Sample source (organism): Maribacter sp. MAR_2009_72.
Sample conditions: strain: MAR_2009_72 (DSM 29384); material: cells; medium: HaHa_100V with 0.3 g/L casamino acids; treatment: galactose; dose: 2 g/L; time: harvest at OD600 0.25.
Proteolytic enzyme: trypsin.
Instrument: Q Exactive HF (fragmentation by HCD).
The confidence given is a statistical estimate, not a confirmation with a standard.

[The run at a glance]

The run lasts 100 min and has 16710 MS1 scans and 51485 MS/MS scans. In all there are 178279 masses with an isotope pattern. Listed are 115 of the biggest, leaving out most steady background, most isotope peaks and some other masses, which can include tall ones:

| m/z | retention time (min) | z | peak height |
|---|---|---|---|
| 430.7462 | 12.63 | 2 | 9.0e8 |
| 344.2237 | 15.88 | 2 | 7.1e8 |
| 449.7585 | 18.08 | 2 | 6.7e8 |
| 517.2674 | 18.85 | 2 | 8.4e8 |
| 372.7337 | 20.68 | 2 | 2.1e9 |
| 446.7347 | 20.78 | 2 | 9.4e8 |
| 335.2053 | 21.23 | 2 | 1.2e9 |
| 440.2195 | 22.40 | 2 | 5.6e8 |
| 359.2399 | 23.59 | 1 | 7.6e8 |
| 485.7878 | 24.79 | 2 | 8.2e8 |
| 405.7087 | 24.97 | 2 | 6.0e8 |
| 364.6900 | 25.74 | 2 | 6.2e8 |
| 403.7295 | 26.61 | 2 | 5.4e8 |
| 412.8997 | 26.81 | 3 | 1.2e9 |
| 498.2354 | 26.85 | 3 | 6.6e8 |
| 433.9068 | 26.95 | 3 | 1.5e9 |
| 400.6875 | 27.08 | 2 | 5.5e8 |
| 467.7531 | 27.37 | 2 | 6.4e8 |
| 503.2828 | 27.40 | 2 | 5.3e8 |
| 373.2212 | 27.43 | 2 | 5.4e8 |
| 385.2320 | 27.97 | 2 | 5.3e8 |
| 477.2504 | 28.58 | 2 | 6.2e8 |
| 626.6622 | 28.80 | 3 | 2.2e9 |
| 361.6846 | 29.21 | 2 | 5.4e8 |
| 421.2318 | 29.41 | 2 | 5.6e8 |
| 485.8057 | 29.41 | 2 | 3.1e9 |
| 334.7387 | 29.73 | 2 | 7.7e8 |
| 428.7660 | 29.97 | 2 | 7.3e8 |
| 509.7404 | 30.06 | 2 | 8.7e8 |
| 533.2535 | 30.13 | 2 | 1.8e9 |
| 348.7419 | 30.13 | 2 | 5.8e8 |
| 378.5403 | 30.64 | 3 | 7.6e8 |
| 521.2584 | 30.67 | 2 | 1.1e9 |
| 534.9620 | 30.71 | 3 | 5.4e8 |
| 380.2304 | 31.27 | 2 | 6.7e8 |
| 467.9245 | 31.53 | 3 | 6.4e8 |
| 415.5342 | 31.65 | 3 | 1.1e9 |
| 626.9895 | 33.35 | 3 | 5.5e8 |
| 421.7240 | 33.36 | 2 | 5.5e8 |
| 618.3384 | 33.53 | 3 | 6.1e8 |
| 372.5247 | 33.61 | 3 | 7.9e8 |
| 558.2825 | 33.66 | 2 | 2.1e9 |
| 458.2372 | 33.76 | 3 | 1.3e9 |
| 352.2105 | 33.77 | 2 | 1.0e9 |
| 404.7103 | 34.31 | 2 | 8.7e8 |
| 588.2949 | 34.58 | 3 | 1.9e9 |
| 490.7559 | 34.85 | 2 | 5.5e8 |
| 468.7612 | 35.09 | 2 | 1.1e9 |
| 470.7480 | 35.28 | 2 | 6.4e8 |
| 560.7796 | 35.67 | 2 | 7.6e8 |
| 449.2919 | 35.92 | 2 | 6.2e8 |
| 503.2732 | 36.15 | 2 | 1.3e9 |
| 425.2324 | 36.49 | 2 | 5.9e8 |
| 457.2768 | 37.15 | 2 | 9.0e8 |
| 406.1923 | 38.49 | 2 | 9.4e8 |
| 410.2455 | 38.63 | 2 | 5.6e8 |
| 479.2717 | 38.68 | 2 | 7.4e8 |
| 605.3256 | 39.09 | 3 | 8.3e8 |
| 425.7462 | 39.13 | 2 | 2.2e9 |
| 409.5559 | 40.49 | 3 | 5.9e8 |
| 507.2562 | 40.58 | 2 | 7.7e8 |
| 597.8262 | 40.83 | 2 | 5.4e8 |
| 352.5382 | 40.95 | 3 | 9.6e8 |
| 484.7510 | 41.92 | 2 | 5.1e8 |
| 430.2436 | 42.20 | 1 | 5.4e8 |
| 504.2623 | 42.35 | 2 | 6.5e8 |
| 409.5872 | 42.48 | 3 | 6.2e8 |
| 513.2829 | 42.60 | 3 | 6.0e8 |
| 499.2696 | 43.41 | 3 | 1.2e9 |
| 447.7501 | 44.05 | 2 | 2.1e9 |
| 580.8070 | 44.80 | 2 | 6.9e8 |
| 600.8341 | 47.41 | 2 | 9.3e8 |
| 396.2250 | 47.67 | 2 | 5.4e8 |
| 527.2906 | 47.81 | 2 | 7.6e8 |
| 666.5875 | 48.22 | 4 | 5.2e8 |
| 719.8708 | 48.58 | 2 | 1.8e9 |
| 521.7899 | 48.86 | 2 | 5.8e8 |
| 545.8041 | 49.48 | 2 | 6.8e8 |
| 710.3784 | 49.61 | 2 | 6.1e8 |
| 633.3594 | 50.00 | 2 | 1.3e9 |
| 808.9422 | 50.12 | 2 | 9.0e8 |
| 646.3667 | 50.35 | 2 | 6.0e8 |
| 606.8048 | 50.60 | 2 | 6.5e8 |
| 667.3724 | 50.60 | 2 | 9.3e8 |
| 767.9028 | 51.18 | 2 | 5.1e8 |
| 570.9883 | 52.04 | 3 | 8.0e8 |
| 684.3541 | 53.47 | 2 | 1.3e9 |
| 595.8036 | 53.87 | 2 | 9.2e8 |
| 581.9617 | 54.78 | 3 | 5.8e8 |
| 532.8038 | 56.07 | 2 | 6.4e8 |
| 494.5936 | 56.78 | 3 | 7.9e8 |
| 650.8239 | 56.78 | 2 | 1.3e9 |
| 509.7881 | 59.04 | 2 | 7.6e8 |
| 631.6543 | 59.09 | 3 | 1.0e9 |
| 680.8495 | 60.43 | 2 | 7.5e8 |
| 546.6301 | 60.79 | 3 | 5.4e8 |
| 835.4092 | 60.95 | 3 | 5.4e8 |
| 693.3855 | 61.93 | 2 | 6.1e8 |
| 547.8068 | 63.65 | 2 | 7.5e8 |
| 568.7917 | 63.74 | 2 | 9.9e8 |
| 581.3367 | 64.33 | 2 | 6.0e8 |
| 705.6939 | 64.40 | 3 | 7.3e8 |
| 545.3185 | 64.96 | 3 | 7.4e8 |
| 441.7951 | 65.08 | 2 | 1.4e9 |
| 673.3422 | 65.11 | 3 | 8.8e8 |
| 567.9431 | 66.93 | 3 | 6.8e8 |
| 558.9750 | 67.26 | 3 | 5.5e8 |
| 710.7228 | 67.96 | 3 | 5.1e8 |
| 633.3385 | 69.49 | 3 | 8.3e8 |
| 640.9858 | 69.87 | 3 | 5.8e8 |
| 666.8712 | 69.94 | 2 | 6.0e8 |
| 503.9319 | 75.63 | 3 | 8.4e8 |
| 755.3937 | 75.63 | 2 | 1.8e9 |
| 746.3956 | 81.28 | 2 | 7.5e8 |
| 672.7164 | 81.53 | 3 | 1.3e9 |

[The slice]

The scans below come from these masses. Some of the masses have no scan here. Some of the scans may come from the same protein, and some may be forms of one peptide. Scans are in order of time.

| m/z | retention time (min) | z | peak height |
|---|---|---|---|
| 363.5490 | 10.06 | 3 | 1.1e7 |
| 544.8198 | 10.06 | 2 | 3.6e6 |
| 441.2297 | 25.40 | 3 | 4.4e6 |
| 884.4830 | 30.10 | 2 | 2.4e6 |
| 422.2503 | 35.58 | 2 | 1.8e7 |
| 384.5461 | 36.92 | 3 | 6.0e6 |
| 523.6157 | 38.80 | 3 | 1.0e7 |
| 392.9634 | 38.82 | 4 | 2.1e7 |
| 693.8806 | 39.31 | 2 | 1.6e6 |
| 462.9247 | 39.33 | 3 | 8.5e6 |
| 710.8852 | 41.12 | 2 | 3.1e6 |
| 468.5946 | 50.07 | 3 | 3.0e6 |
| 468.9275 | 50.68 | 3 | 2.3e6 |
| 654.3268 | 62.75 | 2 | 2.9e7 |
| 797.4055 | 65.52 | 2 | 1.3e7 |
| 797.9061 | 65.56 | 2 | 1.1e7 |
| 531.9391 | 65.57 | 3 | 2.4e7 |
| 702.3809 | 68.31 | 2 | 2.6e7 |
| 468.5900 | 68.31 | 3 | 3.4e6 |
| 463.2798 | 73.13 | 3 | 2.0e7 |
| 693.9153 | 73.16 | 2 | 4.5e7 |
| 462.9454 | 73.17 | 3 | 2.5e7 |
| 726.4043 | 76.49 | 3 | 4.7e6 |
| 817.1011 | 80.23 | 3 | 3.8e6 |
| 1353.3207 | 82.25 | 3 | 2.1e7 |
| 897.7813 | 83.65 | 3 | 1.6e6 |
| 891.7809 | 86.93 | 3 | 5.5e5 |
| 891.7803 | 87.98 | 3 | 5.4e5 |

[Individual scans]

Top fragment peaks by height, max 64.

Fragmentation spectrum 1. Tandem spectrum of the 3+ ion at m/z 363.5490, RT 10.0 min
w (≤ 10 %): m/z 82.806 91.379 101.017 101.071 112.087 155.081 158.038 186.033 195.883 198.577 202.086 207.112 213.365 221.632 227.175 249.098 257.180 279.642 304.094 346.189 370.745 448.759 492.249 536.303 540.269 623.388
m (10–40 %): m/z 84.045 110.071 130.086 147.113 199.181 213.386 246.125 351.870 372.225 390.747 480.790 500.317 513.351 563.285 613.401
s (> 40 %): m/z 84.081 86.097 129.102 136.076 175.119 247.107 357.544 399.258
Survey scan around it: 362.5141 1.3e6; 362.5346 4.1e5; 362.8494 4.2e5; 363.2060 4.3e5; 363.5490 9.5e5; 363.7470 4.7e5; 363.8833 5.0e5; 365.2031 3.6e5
Putative IDs:
  QYGARPLKR: 85%
Protein: ATP-dependent Clp protease ATP-binding subunit ClpC (SAMN05192540_0023, A0A1H4IZZ7, Maribacter dokdonensis)
Interpreted peaks:
ion	m/z
Q-NH3 immonium	84.045
K-NH3 immonium	84.081
L/I immonium	86.097
a1	101.071
R-NH3 immonium	112.087
Y immonium	136.076
y1	175.119
y4(2+)	257.180
b5-H2O(2+)	279.642
prec-H2O(3+)	357.544
y6(2+)	370.745
y7-NH3(2+)	390.747
y7(2+)	399.258
b8-H2O(2+)	448.759
y8(2+)	480.790
y4	513.351

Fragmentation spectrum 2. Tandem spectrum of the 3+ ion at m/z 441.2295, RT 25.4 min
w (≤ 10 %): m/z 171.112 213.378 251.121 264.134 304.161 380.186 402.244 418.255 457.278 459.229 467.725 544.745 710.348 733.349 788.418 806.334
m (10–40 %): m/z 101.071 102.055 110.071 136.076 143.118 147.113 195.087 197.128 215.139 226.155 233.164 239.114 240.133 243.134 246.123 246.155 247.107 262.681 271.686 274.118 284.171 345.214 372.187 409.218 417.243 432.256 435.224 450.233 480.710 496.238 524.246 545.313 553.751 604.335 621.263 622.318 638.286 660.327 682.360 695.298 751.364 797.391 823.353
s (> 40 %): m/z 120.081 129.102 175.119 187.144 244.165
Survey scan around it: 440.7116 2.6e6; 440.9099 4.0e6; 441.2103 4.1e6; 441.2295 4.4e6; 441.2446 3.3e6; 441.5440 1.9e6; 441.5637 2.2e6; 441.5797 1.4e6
Putative IDs:
  QYIEKDGALER: 99%
Protein: ATP-dependent Clp protease ATP-binding subunit ClpC (SAMN05192540_0023, A0A1H4IZZ7, Maribacter dokdonensis)
Interpreted peaks:
ion	m/z
a1	101.071
E immonium	102.055
Y immonium	136.076
y1	175.119
a2	264.134
b2-H2O	274.118
y2	304.161
b6-H2O(2+)	380.186
y3	417.243
prec-H2O(3+)	435.224
y8-H2O(2+)	450.233
y8(2+)	459.229
y5	545.313
y6	660.327
y7	788.418

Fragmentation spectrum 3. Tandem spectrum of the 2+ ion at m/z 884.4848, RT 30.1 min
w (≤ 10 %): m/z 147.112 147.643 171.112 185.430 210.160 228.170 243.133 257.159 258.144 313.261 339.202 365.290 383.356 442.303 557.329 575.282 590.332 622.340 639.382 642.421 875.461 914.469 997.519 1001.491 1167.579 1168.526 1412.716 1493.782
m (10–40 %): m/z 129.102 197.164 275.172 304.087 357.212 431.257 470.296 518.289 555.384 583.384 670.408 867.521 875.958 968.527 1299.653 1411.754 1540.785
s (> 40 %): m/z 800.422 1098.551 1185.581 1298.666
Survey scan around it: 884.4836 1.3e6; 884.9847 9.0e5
Putative IDs:
  KVEILSPSNPNASGVQK: 99%
Protein: ATP-dependent Clp protease ATP-binding subunit ClpC (SAMN05192540_0023, A0A1H4IZZ7, Maribacter dokdonensis)
Interpreted peaks:
ion	m/z
y1-H2O	129.102
y1	147.112
b2-H2O	210.160
b2	228.170
internal EI	243.133
y2-H2O	257.159
y2-NH3	258.144
y2	275.172
b3-H2O	339.202
b3	357.212
y4	431.257
a4	442.303
b4	470.296
y5	518.289
a5	555.384
b5	583.384
b11(2+)	590.332
b6	670.408
y8	800.422
prec-H2O(2+)	875.461
prec-NH3(2+)	875.958
y9	914.469
b9	968.527
y10	1001.491
y11	1098.551
y12-H2O	1167.579
y12	1185.581
y13	1298.666
y14	1411.754
b15	1493.782
y15	1540.785

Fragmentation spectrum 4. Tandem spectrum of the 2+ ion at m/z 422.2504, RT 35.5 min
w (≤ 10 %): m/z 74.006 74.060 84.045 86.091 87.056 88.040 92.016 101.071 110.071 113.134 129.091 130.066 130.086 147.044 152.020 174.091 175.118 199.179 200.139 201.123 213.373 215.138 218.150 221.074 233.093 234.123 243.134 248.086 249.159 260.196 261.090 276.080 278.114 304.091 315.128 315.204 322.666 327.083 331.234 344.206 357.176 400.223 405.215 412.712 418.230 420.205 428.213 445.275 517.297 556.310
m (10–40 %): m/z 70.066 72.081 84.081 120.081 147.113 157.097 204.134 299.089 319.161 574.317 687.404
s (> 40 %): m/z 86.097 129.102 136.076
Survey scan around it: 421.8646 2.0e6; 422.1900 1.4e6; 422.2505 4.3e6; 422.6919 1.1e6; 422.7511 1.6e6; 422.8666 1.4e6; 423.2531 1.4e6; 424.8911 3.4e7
Putative IDs:
  GVIENALK: 99%
Protein: ATP-dependent Clp protease ATP-binding subunit ClpC (SAMN05192540_0023, A0A1H4IZZ7, Maribacter dokdonensis)
Interpreted peaks:
ion	m/z
V immonium	72.081
E-H2O immonium	84.045
K-NH3 immonium	84.081
L/I immonium	86.097
N immonium	87.056
a2	129.102
y1-NH3	130.086
y1	147.113
b2	157.097
internal IE-CO	215.138
internal IE	243.134
y2	260.196
internal ENA	315.128
y3	331.234
y6(2+)	344.206
internal IEN	357.176
internal IENA	428.213
y4	445.275
y5-H2O	556.310
y5	574.317
y6	687.404

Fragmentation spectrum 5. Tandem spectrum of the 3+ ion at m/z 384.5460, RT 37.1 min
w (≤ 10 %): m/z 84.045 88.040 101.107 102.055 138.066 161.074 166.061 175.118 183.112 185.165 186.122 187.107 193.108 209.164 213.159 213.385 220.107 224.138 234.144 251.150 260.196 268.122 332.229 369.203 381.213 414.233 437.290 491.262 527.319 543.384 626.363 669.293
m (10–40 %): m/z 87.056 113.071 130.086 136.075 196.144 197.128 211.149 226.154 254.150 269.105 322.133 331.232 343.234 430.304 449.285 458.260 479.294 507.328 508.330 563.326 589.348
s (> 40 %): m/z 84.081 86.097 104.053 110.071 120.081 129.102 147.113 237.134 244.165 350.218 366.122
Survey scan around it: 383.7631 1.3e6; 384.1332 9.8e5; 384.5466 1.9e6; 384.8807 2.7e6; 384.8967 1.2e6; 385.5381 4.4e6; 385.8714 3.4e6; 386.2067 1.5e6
Putative IDs:
  VHIVNMDVPK: 99%
Protein: ATP-dependent Clp protease ATP-binding subunit ClpC (SAMN05192540_0023, A0A1H4IZZ7, Maribacter dokdonensis)
Interpreted peaks:
ion	m/z
K-NH3 immonium	84.081
L/I immonium	86.097
N immonium	87.056
D immonium	88.040
K immonium	101.107
M immonium	104.053
H immonium	110.071
y1-H2O	129.102
y1-NH3	130.086
y1	147.113
internal IV-CO	185.165
internal VP	197.128
internal IV	213.159
y2-H2O	226.154
b2	237.134
y2	244.165
internal HI	251.150
y3	343.234
b3	350.218
b4	449.285
y4	458.260
b5	563.326

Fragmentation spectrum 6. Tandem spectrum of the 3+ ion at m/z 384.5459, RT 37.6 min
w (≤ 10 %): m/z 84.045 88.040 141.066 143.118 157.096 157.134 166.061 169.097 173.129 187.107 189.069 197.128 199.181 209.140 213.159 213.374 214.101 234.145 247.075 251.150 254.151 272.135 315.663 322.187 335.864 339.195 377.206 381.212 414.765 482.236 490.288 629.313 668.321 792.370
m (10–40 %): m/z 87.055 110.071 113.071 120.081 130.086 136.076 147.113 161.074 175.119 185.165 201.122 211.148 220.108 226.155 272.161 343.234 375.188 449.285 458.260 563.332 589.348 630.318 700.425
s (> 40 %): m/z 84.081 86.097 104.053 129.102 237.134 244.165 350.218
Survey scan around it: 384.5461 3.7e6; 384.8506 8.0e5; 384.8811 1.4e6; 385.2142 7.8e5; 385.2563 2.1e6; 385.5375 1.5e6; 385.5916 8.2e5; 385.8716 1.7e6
The same precursor as scan 5. Shared peaks include scan 5's b2, b3, b4, b5, y1, y2, y3 and y4.
Putative IDs:
  VHIVNMDVPK: 99%
Protein: ATP-dependent Clp protease ATP-binding subunit ClpC (SAMN05192540_0023, A0A1H4IZZ7, Maribacter dokdonensis)
Interpreted peaks:
ion	m/z
K-NH3 immonium	84.081
L/I immonium	86.097
N immonium	87.055
D immonium	88.040
M immonium	104.053
H immonium	110.071
y1-H2O	129.102
y1-NH3	130.086
y1	147.113
internal IV-CO	185.165
internal VP	197.128
a2	209.140
internal IV	213.159
y2-H2O	226.155
b2	237.134
y2	244.165
internal MD	247.075
internal HI	251.150
y3	343.234
b3	350.218
b4	449.285
y4	458.260
b5	563.332
b7-NH3	792.370

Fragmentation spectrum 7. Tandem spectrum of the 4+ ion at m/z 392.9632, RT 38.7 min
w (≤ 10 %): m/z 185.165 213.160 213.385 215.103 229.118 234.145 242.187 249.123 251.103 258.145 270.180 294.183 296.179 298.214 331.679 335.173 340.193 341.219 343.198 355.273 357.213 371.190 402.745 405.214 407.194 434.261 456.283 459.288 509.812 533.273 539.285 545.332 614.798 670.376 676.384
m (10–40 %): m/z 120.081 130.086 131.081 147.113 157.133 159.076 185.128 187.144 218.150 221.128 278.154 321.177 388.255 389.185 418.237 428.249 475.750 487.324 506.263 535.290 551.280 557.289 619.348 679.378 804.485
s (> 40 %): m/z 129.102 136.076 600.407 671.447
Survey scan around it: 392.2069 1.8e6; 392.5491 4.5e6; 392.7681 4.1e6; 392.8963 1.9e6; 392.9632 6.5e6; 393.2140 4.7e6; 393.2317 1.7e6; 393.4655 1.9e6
Putative IDs:
  LKVDYDGVKEQFK: 99%
Protein: ATP-dependent Clp protease ATP-binding subunit ClpC (SAMN05192540_0023, A0A1H4IZZ7, Maribacter dokdonensis)
Interpreted peaks:
ion	m/z
F immonium	120.081
y1-H2O	129.102
y1-NH3	130.086
Y immonium	136.076
y1	147.113
b2	242.187
y2	294.183
y5-NH3(2+)	331.679
y5(2+)	340.193
internal KVD	343.198
y3-NH3	405.214
y7(2+)	418.237
b4	456.283
y8(2+)	475.750
y4-H2O	533.273
y4	551.280
y9(2+)	557.289
y10(2+)	614.798
b5	619.348
y5	679.378
Probably co-isolated: KLDAELVEMK (3+, m/z 392.55): y2 278.154, b3 357.213, y3 407.194, b4 428.249, y4 506.263, b6 670.376

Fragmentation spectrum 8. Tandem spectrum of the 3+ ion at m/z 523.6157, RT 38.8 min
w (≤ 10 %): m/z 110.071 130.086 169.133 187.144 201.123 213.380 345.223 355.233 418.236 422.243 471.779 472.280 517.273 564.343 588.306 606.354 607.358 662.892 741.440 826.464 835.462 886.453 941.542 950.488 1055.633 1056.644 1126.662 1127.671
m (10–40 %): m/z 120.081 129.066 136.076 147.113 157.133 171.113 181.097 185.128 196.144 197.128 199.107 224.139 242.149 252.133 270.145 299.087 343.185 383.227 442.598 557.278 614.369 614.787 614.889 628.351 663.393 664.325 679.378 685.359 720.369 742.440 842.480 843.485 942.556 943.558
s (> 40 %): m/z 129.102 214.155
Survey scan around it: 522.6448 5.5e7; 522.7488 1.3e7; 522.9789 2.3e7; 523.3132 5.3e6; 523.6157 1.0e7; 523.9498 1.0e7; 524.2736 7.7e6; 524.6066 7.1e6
The same neutral mass as scan 7, in a different charge state and at about the same time. The peaks in common include that scan's y1, y5, y7(2+), y9(2+) and y10(2+).
Putative IDs:
  LKVDYDGVKEQFK: 99%
Protein: ATP-dependent Clp protease ATP-binding subunit ClpC (SAMN05192540_0023, A0A1H4IZZ7, Maribacter dokdonensis)
Interpreted peaks:
ion	m/z
F immonium	120.081
y1-H2O	129.102
y1-NH3	130.086
Y immonium	136.076
y1	147.113
y7(2+)	418.236
y3	422.243
y9(2+)	557.278
y10(2+)	614.787
y11(2+)	664.325
y5	679.378
y7	835.462
y8	950.488
Probably co-isolated: KLTEEDGLPAGDLGR (3+, m/z 524.27): y3 345.223, y5 517.273, y6 588.306, y7 685.359

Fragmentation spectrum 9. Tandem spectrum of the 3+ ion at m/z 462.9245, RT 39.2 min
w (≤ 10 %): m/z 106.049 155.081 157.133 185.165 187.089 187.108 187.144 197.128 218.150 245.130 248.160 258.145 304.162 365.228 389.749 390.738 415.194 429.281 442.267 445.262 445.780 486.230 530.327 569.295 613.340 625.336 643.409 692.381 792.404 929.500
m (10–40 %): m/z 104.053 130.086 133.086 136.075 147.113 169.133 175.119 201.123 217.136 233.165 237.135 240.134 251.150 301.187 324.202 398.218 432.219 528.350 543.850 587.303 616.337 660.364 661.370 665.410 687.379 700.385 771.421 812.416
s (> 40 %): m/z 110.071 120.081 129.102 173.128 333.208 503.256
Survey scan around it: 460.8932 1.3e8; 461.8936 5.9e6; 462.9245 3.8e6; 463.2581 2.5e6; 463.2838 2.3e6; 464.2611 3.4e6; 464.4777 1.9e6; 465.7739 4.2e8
Putative IDs:
  SLEKELAIAQER: 99%
Protein: ATP-dependent Clp protease ATP-binding subunit ClpC (SAMN05192540_0023, A0A1H4IZZ7, Maribacter dokdonensis)
Interpreted peaks:
ion	m/z
a2	173.128
y1	175.119
b2	201.123
y2	304.162
y3-NH3	415.194
y3	432.219
internal KELA	442.267
y4-NH3	486.230
y4	503.256
b5-H2O	569.295
b5	587.303
y5	616.337
y6	687.379
b6	700.385
b7	771.421
y8	929.500

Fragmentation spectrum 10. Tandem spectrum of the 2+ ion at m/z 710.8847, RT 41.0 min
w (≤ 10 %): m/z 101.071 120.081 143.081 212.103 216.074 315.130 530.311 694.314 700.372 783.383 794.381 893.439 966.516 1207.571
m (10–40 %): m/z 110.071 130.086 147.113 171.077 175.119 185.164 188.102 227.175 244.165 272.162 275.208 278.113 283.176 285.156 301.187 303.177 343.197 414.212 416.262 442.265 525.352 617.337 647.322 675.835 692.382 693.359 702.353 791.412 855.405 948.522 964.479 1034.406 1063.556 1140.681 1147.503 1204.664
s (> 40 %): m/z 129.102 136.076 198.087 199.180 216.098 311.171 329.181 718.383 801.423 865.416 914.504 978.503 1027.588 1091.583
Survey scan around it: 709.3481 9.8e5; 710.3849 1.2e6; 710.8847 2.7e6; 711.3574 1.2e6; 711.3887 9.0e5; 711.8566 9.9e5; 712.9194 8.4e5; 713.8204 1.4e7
Putative IDs:
  NTIIIM(ox)TSNIGAR picked at isotope +1: 99%
Protein: ATP-dependent Clp protease ATP-binding subunit ClpC (SAMN05192540_0023, A0A1H4IZZ7, Maribacter dokdonensis)
Interpreted peaks:
ion	m/z
y1	175.119
a2	188.102
b2-H2O	198.087
internal II-CO	199.180
b2	216.098
internal II	227.175
internal NIG	285.156
a3	301.187
y3	303.177
b3-H2O	311.171
b3	329.181
y4	416.262
b4	442.265
y5	530.311
y6	617.337
y7-H2O	700.372
y7	718.383
y8-CH4SO	801.423
y8	865.416
y9-CH4SO	914.504
y9	978.503
y10-CH4SO	1027.588
y10	1091.583
y11	1204.664

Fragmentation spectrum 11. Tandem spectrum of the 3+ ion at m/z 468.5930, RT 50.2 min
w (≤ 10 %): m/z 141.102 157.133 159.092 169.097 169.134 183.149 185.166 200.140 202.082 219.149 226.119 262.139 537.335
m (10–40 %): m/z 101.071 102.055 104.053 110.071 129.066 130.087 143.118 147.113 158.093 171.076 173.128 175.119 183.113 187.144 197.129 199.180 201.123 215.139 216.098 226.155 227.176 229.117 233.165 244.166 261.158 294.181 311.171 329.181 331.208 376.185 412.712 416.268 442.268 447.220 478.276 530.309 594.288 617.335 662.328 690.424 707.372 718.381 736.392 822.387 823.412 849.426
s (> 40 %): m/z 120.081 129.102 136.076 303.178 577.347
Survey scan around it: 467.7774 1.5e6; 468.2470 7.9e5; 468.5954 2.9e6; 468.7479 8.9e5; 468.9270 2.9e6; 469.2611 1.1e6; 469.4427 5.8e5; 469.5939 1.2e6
Putative IDs:
  NTIIIMTSNIGAR: 99%
Protein: ATP-dependent Clp protease ATP-binding subunit ClpC (SAMN05192540_0023, A0A1H4IZZ7, Maribacter dokdonensis)
Interpreted peaks:
ion	m/z
M immonium	104.053
y1-NH3	158.093
y1	175.119
b2	216.098
y3	303.178
b3-H2O	311.171
b3	329.181
y4	416.268
b4	442.268
y5	530.309
b5-H2O	537.335
y6	617.335
y7	718.381
y8	849.426

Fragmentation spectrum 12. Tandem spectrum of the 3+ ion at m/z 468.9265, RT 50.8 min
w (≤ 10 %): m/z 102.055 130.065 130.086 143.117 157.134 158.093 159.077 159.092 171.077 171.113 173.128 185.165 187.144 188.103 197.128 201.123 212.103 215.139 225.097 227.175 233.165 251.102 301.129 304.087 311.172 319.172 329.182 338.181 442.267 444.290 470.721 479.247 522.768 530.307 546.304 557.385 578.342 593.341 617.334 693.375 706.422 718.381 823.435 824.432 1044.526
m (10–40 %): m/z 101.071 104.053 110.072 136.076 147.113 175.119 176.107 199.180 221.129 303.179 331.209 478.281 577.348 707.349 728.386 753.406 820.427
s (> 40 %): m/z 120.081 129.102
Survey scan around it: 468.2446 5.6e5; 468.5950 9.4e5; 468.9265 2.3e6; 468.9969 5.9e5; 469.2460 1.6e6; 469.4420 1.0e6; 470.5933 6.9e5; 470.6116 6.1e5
Putative IDs:
  NTIIIMTSNIGAR picked at isotope +1: 90%
Protein: ATP-dependent Clp protease ATP-binding subunit ClpC (SAMN05192540_0023, A0A1H4IZZ7, Maribacter dokdonensis)
Interpreted peaks:
ion	m/z
M immonium	104.053
y1-NH3	158.093
y1	175.119
a2	188.103
y3	303.179
b3-H2O	311.172
b3	329.182
b4	442.267
y5	530.307
y6	617.334
y7	718.381

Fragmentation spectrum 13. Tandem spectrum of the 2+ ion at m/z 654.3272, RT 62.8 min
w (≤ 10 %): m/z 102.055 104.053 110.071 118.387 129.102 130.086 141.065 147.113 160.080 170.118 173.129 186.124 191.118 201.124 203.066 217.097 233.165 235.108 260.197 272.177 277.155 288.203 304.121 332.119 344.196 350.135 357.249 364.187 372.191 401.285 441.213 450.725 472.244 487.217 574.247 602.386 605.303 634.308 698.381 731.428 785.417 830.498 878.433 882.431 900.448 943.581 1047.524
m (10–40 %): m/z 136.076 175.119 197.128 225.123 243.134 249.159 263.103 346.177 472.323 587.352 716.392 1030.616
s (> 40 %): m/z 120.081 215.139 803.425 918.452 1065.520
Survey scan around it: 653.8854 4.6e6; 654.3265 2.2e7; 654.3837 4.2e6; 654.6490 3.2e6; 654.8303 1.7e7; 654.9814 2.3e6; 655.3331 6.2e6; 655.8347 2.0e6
Putative IDs:
  ELFDSEDALIR: 99%
Protein: ATP-dependent Clp protease ATP-binding subunit ClpC (SAMN05192540_0023, A0A1H4IZZ7, Maribacter dokdonensis)
Interpreted peaks:
ion	m/z
a1	102.055
F immonium	120.081
y1	175.119
internal DS	203.066
a2	215.139
b2-H2O	225.123
internal FD-CO	235.108
b2	243.134
internal FD	263.103
y2	288.203
internal FDS	350.135
b3-H2O	372.191
y3	401.285
y8-H2O(2+)	450.725
y4	472.323
b4-H2O	487.217
b5-H2O	574.247
y5	587.352
y6-H2O	698.381
y6	716.392
y7-H2O	785.417
y7	803.425
y8-H2O	900.448
y8	918.452
y9	1065.520
Probably co-isolated: LYSLVEASALIK (2+, m/z 653.88): y1 147.113, y2 260.197, b2 277.155, b3 364.187, y6 602.386, y7 731.428, y8 830.498, y9 943.581, y10 1030.616

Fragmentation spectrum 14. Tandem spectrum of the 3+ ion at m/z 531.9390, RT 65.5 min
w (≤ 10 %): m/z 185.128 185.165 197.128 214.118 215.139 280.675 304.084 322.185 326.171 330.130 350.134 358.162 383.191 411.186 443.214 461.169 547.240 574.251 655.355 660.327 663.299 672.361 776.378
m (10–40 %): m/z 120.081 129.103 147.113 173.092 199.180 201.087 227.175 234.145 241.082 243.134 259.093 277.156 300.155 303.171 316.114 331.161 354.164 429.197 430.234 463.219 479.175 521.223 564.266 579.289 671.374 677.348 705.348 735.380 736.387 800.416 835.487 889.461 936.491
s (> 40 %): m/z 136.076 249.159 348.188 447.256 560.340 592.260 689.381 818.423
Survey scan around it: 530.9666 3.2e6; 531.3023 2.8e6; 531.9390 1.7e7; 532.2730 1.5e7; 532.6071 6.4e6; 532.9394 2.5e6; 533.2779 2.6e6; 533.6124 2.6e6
Putative IDs:
  YIEDALAEEIVNSK: 99%
Protein: ATP-dependent Clp protease ATP-binding subunit ClpC (SAMN05192540_0023, A0A1H4IZZ7, Maribacter dokdonensis)
Interpreted peaks:
ion	m/z
y1-H2O	129.103
Y immonium	136.076
y1	147.113
internal AE-CO	173.092
internal AL	185.128
internal AE	201.087
internal VN	214.118
internal IE-CO	215.139
y2	234.145
internal EE-H2O	241.082
internal IE	243.134
a2	249.159
internal EE	259.093
b2	277.156
y5(2+)	280.675
internal DAL	300.155
internal EDA	316.114
internal AEE	330.130
y3-NH3	331.161
y3	348.188
internal IED	358.162
internal IEDA	429.197
y4-NH3	430.234
internal LAEE	443.214
y4	447.256
b4	521.223
y5	560.340
a5	564.266
b5-H2O	574.251
b5	592.260
y6-H2O	671.374
y6-NH3	672.361
a6	677.348
y6	689.381
b6	705.348
b7	776.378
y7-H2O	800.416
y7	818.423
y8	889.461

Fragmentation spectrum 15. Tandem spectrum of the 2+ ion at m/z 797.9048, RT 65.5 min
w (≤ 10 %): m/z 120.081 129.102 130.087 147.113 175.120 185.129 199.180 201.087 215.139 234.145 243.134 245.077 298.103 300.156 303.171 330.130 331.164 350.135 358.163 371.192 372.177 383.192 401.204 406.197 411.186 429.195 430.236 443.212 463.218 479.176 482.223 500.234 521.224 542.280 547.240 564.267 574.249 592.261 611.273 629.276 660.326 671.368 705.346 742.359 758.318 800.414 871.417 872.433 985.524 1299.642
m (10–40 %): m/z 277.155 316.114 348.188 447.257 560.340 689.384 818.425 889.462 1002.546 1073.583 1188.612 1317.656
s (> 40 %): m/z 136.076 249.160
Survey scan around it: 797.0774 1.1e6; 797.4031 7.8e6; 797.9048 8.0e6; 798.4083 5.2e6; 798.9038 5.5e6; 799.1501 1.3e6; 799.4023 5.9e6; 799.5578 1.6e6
Putative IDs:
  YIEDALAEEIVNSK picked at isotope +1: 99%
Protein: ATP-dependent Clp protease ATP-binding subunit ClpC (SAMN05192540_0023, A0A1H4IZZ7, Maribacter dokdonensis)
Interpreted peaks:
ion	m/z
y1-H2O	129.102
y1-NH3	130.087
Y immonium	136.076
y1	147.113
internal AL	185.129
internal AE	201.087
internal IE-CO	215.139
y2	234.145
internal IE	243.134
internal ED	245.077
a2	249.160
b2	277.155
internal EDA-H2O	298.103
internal DAL	300.156
internal EDA	316.114
internal AEE	330.130
y3-NH3	331.164
y3	348.188
internal IED	358.163
internal DALA	371.192
internal EEI	372.177
y7-NH3(2+)	401.204
b3	406.197
internal IEDA	429.195
internal LAEE	443.212
y4	447.257
b4	521.224
y5	560.340
a5	564.267
b5-H2O	574.249
b5	592.261
y6-H2O	671.368
y6	689.384
b6	705.346
y7-H2O	800.414
y7	818.425
y8-NH3	872.433
y8	889.462
y9-NH3	985.524
y9	1002.546
y10	1073.583
y11	1188.612
y12-H2O	1299.642
y12	1317.656

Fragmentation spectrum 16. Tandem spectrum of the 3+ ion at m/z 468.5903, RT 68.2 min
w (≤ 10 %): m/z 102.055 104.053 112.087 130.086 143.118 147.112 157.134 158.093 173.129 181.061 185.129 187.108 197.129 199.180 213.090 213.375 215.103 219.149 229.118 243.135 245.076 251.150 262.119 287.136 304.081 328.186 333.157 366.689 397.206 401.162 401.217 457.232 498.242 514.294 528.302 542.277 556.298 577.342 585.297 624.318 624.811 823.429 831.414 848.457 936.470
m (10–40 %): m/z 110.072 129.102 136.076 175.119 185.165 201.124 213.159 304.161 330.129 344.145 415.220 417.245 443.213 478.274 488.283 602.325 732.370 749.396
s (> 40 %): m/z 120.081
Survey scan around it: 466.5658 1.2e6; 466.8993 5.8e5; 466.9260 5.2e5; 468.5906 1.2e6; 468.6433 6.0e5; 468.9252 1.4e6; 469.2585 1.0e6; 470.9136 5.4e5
Putative IDs:
  IDDVIVFNALER: 99%
Protein: ATP-dependent Clp protease ATP-binding subunit ClpC (SAMN05192540_0023, A0A1H4IZZ7, Maribacter dokdonensis)
Interpreted peaks:
ion	m/z
E immonium	102.055
R-NH3 immonium	112.087
F immonium	120.081
internal AL-CO	157.134
y1-NH3	158.093
y1	175.119
internal AL	185.129
internal VI-CO	185.165
internal DV-CO	187.108
a2	201.124
internal VI	213.159
internal DV	215.103
b2	229.118
internal LE	243.135
internal FN	262.119
y2-NH3	287.136
y2	304.161
internal DVI	328.186
internal DDV	330.129
internal FNA	333.157
b3	344.145
y6-NH3(2+)	366.689
a4	415.220
y3	417.245
b4	443.213
y4	488.283
a5	528.302
b5	556.298
y5-NH3	585.297
y5	602.325
y6-NH3	732.370
y6	749.396
y7	848.457

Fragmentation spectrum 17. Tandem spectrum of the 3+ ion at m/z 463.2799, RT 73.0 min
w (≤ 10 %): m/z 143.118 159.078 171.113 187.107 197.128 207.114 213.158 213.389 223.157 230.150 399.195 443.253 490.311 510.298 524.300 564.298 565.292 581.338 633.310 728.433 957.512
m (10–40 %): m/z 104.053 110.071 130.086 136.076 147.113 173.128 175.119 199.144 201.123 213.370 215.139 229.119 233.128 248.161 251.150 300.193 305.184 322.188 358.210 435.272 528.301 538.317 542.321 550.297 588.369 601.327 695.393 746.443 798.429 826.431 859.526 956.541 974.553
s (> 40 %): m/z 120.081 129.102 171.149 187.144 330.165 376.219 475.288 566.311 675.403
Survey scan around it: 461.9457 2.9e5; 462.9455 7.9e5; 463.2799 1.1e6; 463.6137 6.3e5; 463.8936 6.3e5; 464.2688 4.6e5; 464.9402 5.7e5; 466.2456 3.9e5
Putative IDs:
  VVTLDLASLVAGTK picked at isotope +1: 99%
Protein: ATP-dependent Clp protease ATP-binding subunit ClpC (SAMN05192540_0023, A0A1H4IZZ7, Maribacter dokdonensis)
Interpreted peaks:
ion	m/z
y1-H2O	129.102
y1-NH3	130.086
internal VA-CO	143.118
y1	147.113
internal AS	159.078
internal VA	171.113
a2	171.149
internal VT-CO	173.128
internal TL-CO	187.144
internal TL-H2O	197.128
b2	199.144
internal VT	201.123
internal LV	213.158
internal TL	215.139
internal LD	229.119
y2-H2O	230.150
y2	248.161
b3	300.193
y3	305.184
internal TLD	330.165
y4-H2O	358.210
y4	376.219
internal TLDL	443.253
y5	475.288
b5-H2O	510.298
b5	528.301
y6	588.369
y7	675.403
y8-H2O	728.433
y8	746.443
y9	859.526
y10-H2O	956.541
y10	974.553

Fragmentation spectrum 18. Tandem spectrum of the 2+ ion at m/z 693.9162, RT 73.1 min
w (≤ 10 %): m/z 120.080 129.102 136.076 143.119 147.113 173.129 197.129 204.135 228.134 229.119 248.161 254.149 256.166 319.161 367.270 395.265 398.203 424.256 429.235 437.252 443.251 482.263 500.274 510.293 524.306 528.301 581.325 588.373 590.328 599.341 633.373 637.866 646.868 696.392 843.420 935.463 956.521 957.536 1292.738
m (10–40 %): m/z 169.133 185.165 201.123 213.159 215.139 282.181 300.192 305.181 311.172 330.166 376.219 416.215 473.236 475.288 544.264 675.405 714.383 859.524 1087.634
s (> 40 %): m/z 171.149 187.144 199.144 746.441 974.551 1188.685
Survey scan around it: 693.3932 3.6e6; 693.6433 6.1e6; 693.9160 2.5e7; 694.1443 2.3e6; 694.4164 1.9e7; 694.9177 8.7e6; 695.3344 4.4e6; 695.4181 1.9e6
Putative IDs:
  VVTLDLASLVAGTK: 99%
Protein: ATP-dependent Clp protease ATP-binding subunit ClpC (SAMN05192540_0023, A0A1H4IZZ7, Maribacter dokdonensis)
Interpreted peaks:
ion	m/z
y1-H2O	129.102
y1	147.113
a2	171.149
internal VT-CO	173.129
internal LV-CO	185.165
internal TL-CO	187.144
internal TL-H2O	197.129
b2	199.144
internal VT	201.123
internal LV	213.159
internal TL	215.139
internal VAG	228.134
internal LD	229.119
y2	248.161
b3-H2O	282.181
b3	300.192
y3	305.181
internal TLD	330.166
y4	376.219
b4-H2O	395.265
internal VTLD	429.235
internal TLDL	443.251
y5	475.288
b5-H2O	510.293
b5	528.301
y6	588.373
y7	675.405
y8	746.441
y9	859.524
y10	974.551
y11	1087.634
y12	1188.685

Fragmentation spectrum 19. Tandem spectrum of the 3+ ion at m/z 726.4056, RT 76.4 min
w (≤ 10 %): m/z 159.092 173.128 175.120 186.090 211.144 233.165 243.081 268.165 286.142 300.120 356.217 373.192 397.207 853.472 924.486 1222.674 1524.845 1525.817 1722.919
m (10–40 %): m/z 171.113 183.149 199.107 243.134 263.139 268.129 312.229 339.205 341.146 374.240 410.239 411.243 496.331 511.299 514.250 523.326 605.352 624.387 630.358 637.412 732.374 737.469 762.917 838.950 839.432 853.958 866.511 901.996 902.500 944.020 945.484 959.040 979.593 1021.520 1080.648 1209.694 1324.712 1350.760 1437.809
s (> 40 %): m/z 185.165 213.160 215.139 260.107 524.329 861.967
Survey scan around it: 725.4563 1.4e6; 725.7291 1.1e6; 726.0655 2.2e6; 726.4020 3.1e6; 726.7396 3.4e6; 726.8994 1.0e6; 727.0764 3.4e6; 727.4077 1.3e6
Putative IDs:
  VIVE(me)PTSVEETVE(me)ILHNIK: 85%
  VIVE(me)PTSVEE(me)TVEILHNIK: 5%
Protein: ATP-dependent Clp protease ATP-binding subunit ClpC (SAMN05192540_0023, A0A1H4IZZ7, Maribacter dokdonensis)
Interpreted peaks (top candidate):
ion	m/z
internal PT-CO	171.113
a2	185.165
internal PT	199.107
b2	213.160
internal VE(me)-CO	215.139
internal VE(me)	243.134
internal PTS-H2O	268.129
internal PTS	286.142
b3	312.229
internal IVE(me)	356.217
y3	374.240
y4	511.299
internal PTSVE	514.250
y10(2+)	605.352
y5	624.387
y6	737.469
y13(2+)	762.917
y15(2+)	861.967
b16(2+)	902.500
y16-H2O(2+)	924.486
y8	979.593
y9	1080.648
y10	1209.694
y12	1437.809
y13	1524.845
y15	1722.919

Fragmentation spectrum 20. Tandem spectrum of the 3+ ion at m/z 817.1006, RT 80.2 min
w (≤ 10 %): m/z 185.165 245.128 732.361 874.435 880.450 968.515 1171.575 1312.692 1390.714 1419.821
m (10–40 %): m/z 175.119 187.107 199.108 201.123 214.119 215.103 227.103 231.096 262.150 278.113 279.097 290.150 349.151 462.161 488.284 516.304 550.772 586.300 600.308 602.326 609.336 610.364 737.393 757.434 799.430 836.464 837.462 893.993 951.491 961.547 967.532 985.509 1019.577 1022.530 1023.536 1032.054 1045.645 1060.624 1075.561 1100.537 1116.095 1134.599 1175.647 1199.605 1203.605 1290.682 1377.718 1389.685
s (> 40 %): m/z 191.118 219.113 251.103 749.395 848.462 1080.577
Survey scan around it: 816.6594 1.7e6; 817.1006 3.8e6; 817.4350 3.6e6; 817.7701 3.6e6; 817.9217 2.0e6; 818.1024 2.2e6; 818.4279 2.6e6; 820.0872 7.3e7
Relative to scan 16, the neutral mass is about 1045.53 Da heavier. Shared peaks include that scan's y1, y4, y5, y6 and y7. Shifted by that mass: that scan's b3 to 1389.685 (b12 here).
Putative IDs:
  AFAPEFLNRIDDVIVFNALER: 99%
Protein: ATP-dependent Clp protease ATP-binding subunit ClpC (SAMN05192540_0023, A0A1H4IZZ7, Maribacter dokdonensis)
Interpreted peaks:
ion	m/z
y1	175.119
internal DV-CO	187.107
a2	191.118
internal PE-CO	199.108
internal DV	215.103
b2	219.113
internal PE	227.103
a3	262.150
b3	290.150
y4	488.284
y5	602.326
y6-NH3	732.361
y6	749.395
y14(2+)	837.462
y7	848.462
y15(2+)	893.993
y8	961.547
y16(2+)	967.532
y17-NH3(2+)	1023.536
y17(2+)	1032.054
y9	1060.624
y18(2+)	1080.577
y19(2+)	1116.095
y10	1175.647
y11	1290.682
b12	1389.685

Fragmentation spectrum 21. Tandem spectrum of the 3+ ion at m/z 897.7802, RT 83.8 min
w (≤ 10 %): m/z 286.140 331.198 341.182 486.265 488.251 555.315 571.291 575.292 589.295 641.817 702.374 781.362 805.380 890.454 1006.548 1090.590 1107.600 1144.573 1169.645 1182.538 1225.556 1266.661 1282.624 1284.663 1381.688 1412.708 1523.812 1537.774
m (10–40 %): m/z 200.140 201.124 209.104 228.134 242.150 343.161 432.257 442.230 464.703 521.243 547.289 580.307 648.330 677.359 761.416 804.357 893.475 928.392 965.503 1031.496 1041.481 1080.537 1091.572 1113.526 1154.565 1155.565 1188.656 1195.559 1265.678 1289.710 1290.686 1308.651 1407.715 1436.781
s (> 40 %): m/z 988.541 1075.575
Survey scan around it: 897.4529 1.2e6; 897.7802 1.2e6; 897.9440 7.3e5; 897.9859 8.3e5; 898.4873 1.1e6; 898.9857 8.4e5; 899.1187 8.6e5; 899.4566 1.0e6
Putative IDs:
  AHPDVFNM(ox)LLQVLDDGFLTDSLGR picked at isotope +2: 99%
Protein: ATP-dependent Clp protease ATP-binding subunit ClpC (SAMN05192540_0023, A0A1H4IZZ7, Maribacter dokdonensis)
Interpreted peaks:
ion	m/z
b2	209.104
y4	432.257
b8(2+)	464.703
internal NM(ox)LL	488.251
b9(2+)	521.243
y5	547.289
b11(2+)	641.817
y6	648.330
y7	761.416
b7	781.362
b8	928.392
y9	965.503
b9	1041.481
y10	1080.537
b10	1154.565
b10 isotope	1155.565
y11	1195.559
b11	1282.624
y12	1308.651
b12	1381.688
y13	1407.715

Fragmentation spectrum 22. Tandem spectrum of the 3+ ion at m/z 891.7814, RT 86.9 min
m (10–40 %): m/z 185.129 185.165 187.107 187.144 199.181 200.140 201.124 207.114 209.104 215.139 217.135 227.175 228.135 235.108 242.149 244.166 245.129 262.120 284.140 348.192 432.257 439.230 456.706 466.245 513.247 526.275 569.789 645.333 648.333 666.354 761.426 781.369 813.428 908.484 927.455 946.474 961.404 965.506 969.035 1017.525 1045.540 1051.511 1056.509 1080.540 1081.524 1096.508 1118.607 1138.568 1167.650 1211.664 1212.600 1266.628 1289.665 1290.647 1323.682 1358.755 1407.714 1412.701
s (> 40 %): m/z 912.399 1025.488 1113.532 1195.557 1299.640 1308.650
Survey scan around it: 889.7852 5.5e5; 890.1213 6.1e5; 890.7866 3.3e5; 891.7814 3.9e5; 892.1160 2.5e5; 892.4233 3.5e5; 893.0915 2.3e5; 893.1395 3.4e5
Putative IDs:
  AHPDVFNMLLQVLDDGFLTDSLGR: 99%
Protein: ATP-dependent Clp protease ATP-binding subunit ClpC (SAMN05192540_0023, A0A1H4IZZ7, Maribacter dokdonensis)
Interpreted peaks:
ion	m/z
internal LT-CO	187.144
internal LL-CO	199.181
internal QV-CO	200.140
internal SL	201.124
b2	209.104
internal LT	215.139
internal LL	227.175
internal QV	228.135
internal LQ	242.149
y4	432.257
b8(2+)	456.706
b9(2+)	513.247
b10(2+)	569.789
y6	648.333
b7	781.369
y8	908.484
b8	912.399
y9	965.506
b9	1025.488
y10	1080.540
b10	1138.568
y11	1195.557
b22-H2O(2+)	1212.600
b11	1266.628
y12-H2O	1290.647
y12	1308.650
y13	1407.714
Probably co-isolated: FNSEWDVTPWLSVGENFQVTYR (3+, m/z 892.09): b2 262.120, y3 439.230, y5 666.354, y6 813.428, y8 1056.509, y9 1113.532, y11 1299.640

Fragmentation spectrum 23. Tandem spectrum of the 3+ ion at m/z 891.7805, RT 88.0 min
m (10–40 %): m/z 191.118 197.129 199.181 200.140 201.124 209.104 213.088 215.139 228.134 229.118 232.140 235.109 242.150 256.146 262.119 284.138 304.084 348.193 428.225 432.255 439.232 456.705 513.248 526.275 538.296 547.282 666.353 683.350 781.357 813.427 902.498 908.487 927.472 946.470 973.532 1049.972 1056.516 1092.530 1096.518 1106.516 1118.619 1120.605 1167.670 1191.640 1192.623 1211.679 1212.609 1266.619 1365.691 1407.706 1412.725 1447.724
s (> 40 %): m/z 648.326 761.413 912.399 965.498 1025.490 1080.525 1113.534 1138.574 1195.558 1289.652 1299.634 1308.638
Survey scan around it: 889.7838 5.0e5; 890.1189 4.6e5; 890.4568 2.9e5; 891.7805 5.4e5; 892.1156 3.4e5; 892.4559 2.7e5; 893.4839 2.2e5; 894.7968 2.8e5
Same precursor as scan 22. The peaks in common include that scan's y4, y6, y8, y9, y10, y11, y12 and y13.
Putative IDs:
  AHPDVFNMLLQVLDDGFLTDSLGR: 99%
Protein: ATP-dependent Clp protease ATP-binding subunit ClpC (SAMN05192540_0023, A0A1H4IZZ7, Maribacter dokdonensis)
Interpreted peaks:
ion	m/z
internal LT-H2O	197.129
internal QV-CO	200.140
internal SL	201.124
b2	209.104
internal PD	213.088
internal LT	215.139
internal QV	228.134
internal LD	229.118
y2	232.140
internal LQ	242.150
internal FN	262.119
y4	432.255
b8(2+)	456.705
b9(2+)	513.248
y5	547.282
y6	648.326
b12(2+)	683.350
y7	761.413
b7	781.357
y8	908.487
b8	912.399
y9	965.498
b9	1025.490
y10	1080.525
b10	1138.574
y11	1195.558
b22-H2O(2+)	1212.609
b11	1266.619
y12	1308.638
b12	1365.691
y13	1407.706

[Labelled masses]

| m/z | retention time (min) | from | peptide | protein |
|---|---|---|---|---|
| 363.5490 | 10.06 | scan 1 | QYGARPLKR | ATP-dependent Clp protease ATP-binding subunit ClpC (A0A1H4IZZ7) |
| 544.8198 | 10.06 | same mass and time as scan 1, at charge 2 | QYGARPLKR | ATP-dependent Clp protease ATP-binding subunit ClpC (A0A1H4IZZ7) |
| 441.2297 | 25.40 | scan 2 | QYIEKDGALER | ATP-dependent Clp protease ATP-binding subunit ClpC (A0A1H4IZZ7) |
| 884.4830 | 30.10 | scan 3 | KVEILSPSNPNASGVQK | ATP-dependent Clp protease ATP-binding subunit ClpC (A0A1H4IZZ7) |
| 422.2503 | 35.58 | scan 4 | GVIENALK | ATP-dependent Clp protease ATP-binding subunit ClpC (A0A1H4IZZ7) |
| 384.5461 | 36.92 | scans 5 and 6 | VHIVNMDVPK | ATP-dependent Clp protease ATP-binding subunit ClpC (A0A1H4IZZ7) |
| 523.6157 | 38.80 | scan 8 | LKVDYDGVKEQFK | ATP-dependent Clp protease ATP-binding subunit ClpC (A0A1H4IZZ7) |
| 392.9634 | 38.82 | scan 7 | LKVDYDGVKEQFK | ATP-dependent Clp protease ATP-binding subunit ClpC (A0A1H4IZZ7) |
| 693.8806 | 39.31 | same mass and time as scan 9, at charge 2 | SLEKELAIAQER | ATP-dependent Clp protease ATP-binding subunit ClpC (A0A1H4IZZ7) |
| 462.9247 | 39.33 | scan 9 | SLEKELAIAQER | ATP-dependent Clp protease ATP-binding subunit ClpC (A0A1H4IZZ7) |
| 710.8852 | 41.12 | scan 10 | NTIIIM(ox)TSNIGAR picked at isotope +1 | ATP-dependent Clp protease ATP-binding subunit ClpC (A0A1H4IZZ7) |
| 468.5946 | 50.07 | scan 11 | NTIIIMTSNIGAR | ATP-dependent Clp protease ATP-binding subunit ClpC (A0A1H4IZZ7) |
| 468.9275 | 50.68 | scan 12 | NTIIIMTSNIGAR picked at isotope +1 | ATP-dependent Clp protease ATP-binding subunit ClpC (A0A1H4IZZ7) |
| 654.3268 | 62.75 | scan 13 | ELFDSEDALIR | ATP-dependent Clp protease ATP-binding subunit ClpC (A0A1H4IZZ7) |
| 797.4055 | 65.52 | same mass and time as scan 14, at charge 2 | YIEDALAEEIVNSK | ATP-dependent Clp protease ATP-binding subunit ClpC (A0A1H4IZZ7) |
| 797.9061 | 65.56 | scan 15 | YIEDALAEEIVNSK picked at isotope +1 | ATP-dependent Clp protease ATP-binding subunit ClpC (A0A1H4IZZ7) |
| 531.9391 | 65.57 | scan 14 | YIEDALAEEIVNSK | ATP-dependent Clp protease ATP-binding subunit ClpC (A0A1H4IZZ7) |
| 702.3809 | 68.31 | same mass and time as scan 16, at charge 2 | IDDVIVFNALER | ATP-dependent Clp protease ATP-binding subunit ClpC (A0A1H4IZZ7) |
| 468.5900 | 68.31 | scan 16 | IDDVIVFNALER | ATP-dependent Clp protease ATP-binding subunit ClpC (A0A1H4IZZ7) |
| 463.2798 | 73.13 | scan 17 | VVTLDLASLVAGTK picked at isotope +1 | ATP-dependent Clp protease ATP-binding subunit ClpC (A0A1H4IZZ7) |
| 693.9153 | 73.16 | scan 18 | VVTLDLASLVAGTK | ATP-dependent Clp protease ATP-binding subunit ClpC (A0A1H4IZZ7) |
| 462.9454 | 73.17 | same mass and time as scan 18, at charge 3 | VVTLDLASLVAGTK | ATP-dependent Clp protease ATP-binding subunit ClpC (A0A1H4IZZ7) |
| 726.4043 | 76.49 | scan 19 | VIVE(me)PTSVEETVE(me)ILHNIK (site uncertain) | ATP-dependent Clp protease ATP-binding subunit ClpC (A0A1H4IZZ7) |
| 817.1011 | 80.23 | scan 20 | AFAPEFLNRIDDVIVFNALER | ATP-dependent Clp protease ATP-binding subunit ClpC (A0A1H4IZZ7) |
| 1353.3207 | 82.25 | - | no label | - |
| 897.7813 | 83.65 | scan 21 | AHPDVFNM(ox)LLQVLDDGFLTDSLGR picked at isotope +2 | ATP-dependent Clp protease ATP-binding subunit ClpC (A0A1H4IZZ7) |
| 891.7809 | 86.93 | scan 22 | AHPDVFNMLLQVLDDGFLTDSLGR | ATP-dependent Clp protease ATP-binding subunit ClpC (A0A1H4IZZ7) |
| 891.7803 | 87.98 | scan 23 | AHPDVFNMLLQVLDDGFLTDSLGR | ATP-dependent Clp protease ATP-binding subunit ClpC (A0A1H4IZZ7) |

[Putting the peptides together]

- Scans 1, 2, 3, 4, 5, 6, 7, 8, 9, 10, 11, 12, 13, 14, 15, 16, 17, 18, 19, 20, 21, 22 and 23: 15 peptides of ATP-dependent Clp protease ATP-binding subunit ClpC (SAMN05192540_0023, A0A1H4IZZ7, Maribacter dokdonensis). These scans cover residues 62-78, 132-144, 270-283, 353-363, 368-386, 433-442, 479-490, 592-602, 653-676, 682-694, 720-727, 729-749, 792-800 and 805-818 of its 850 residues.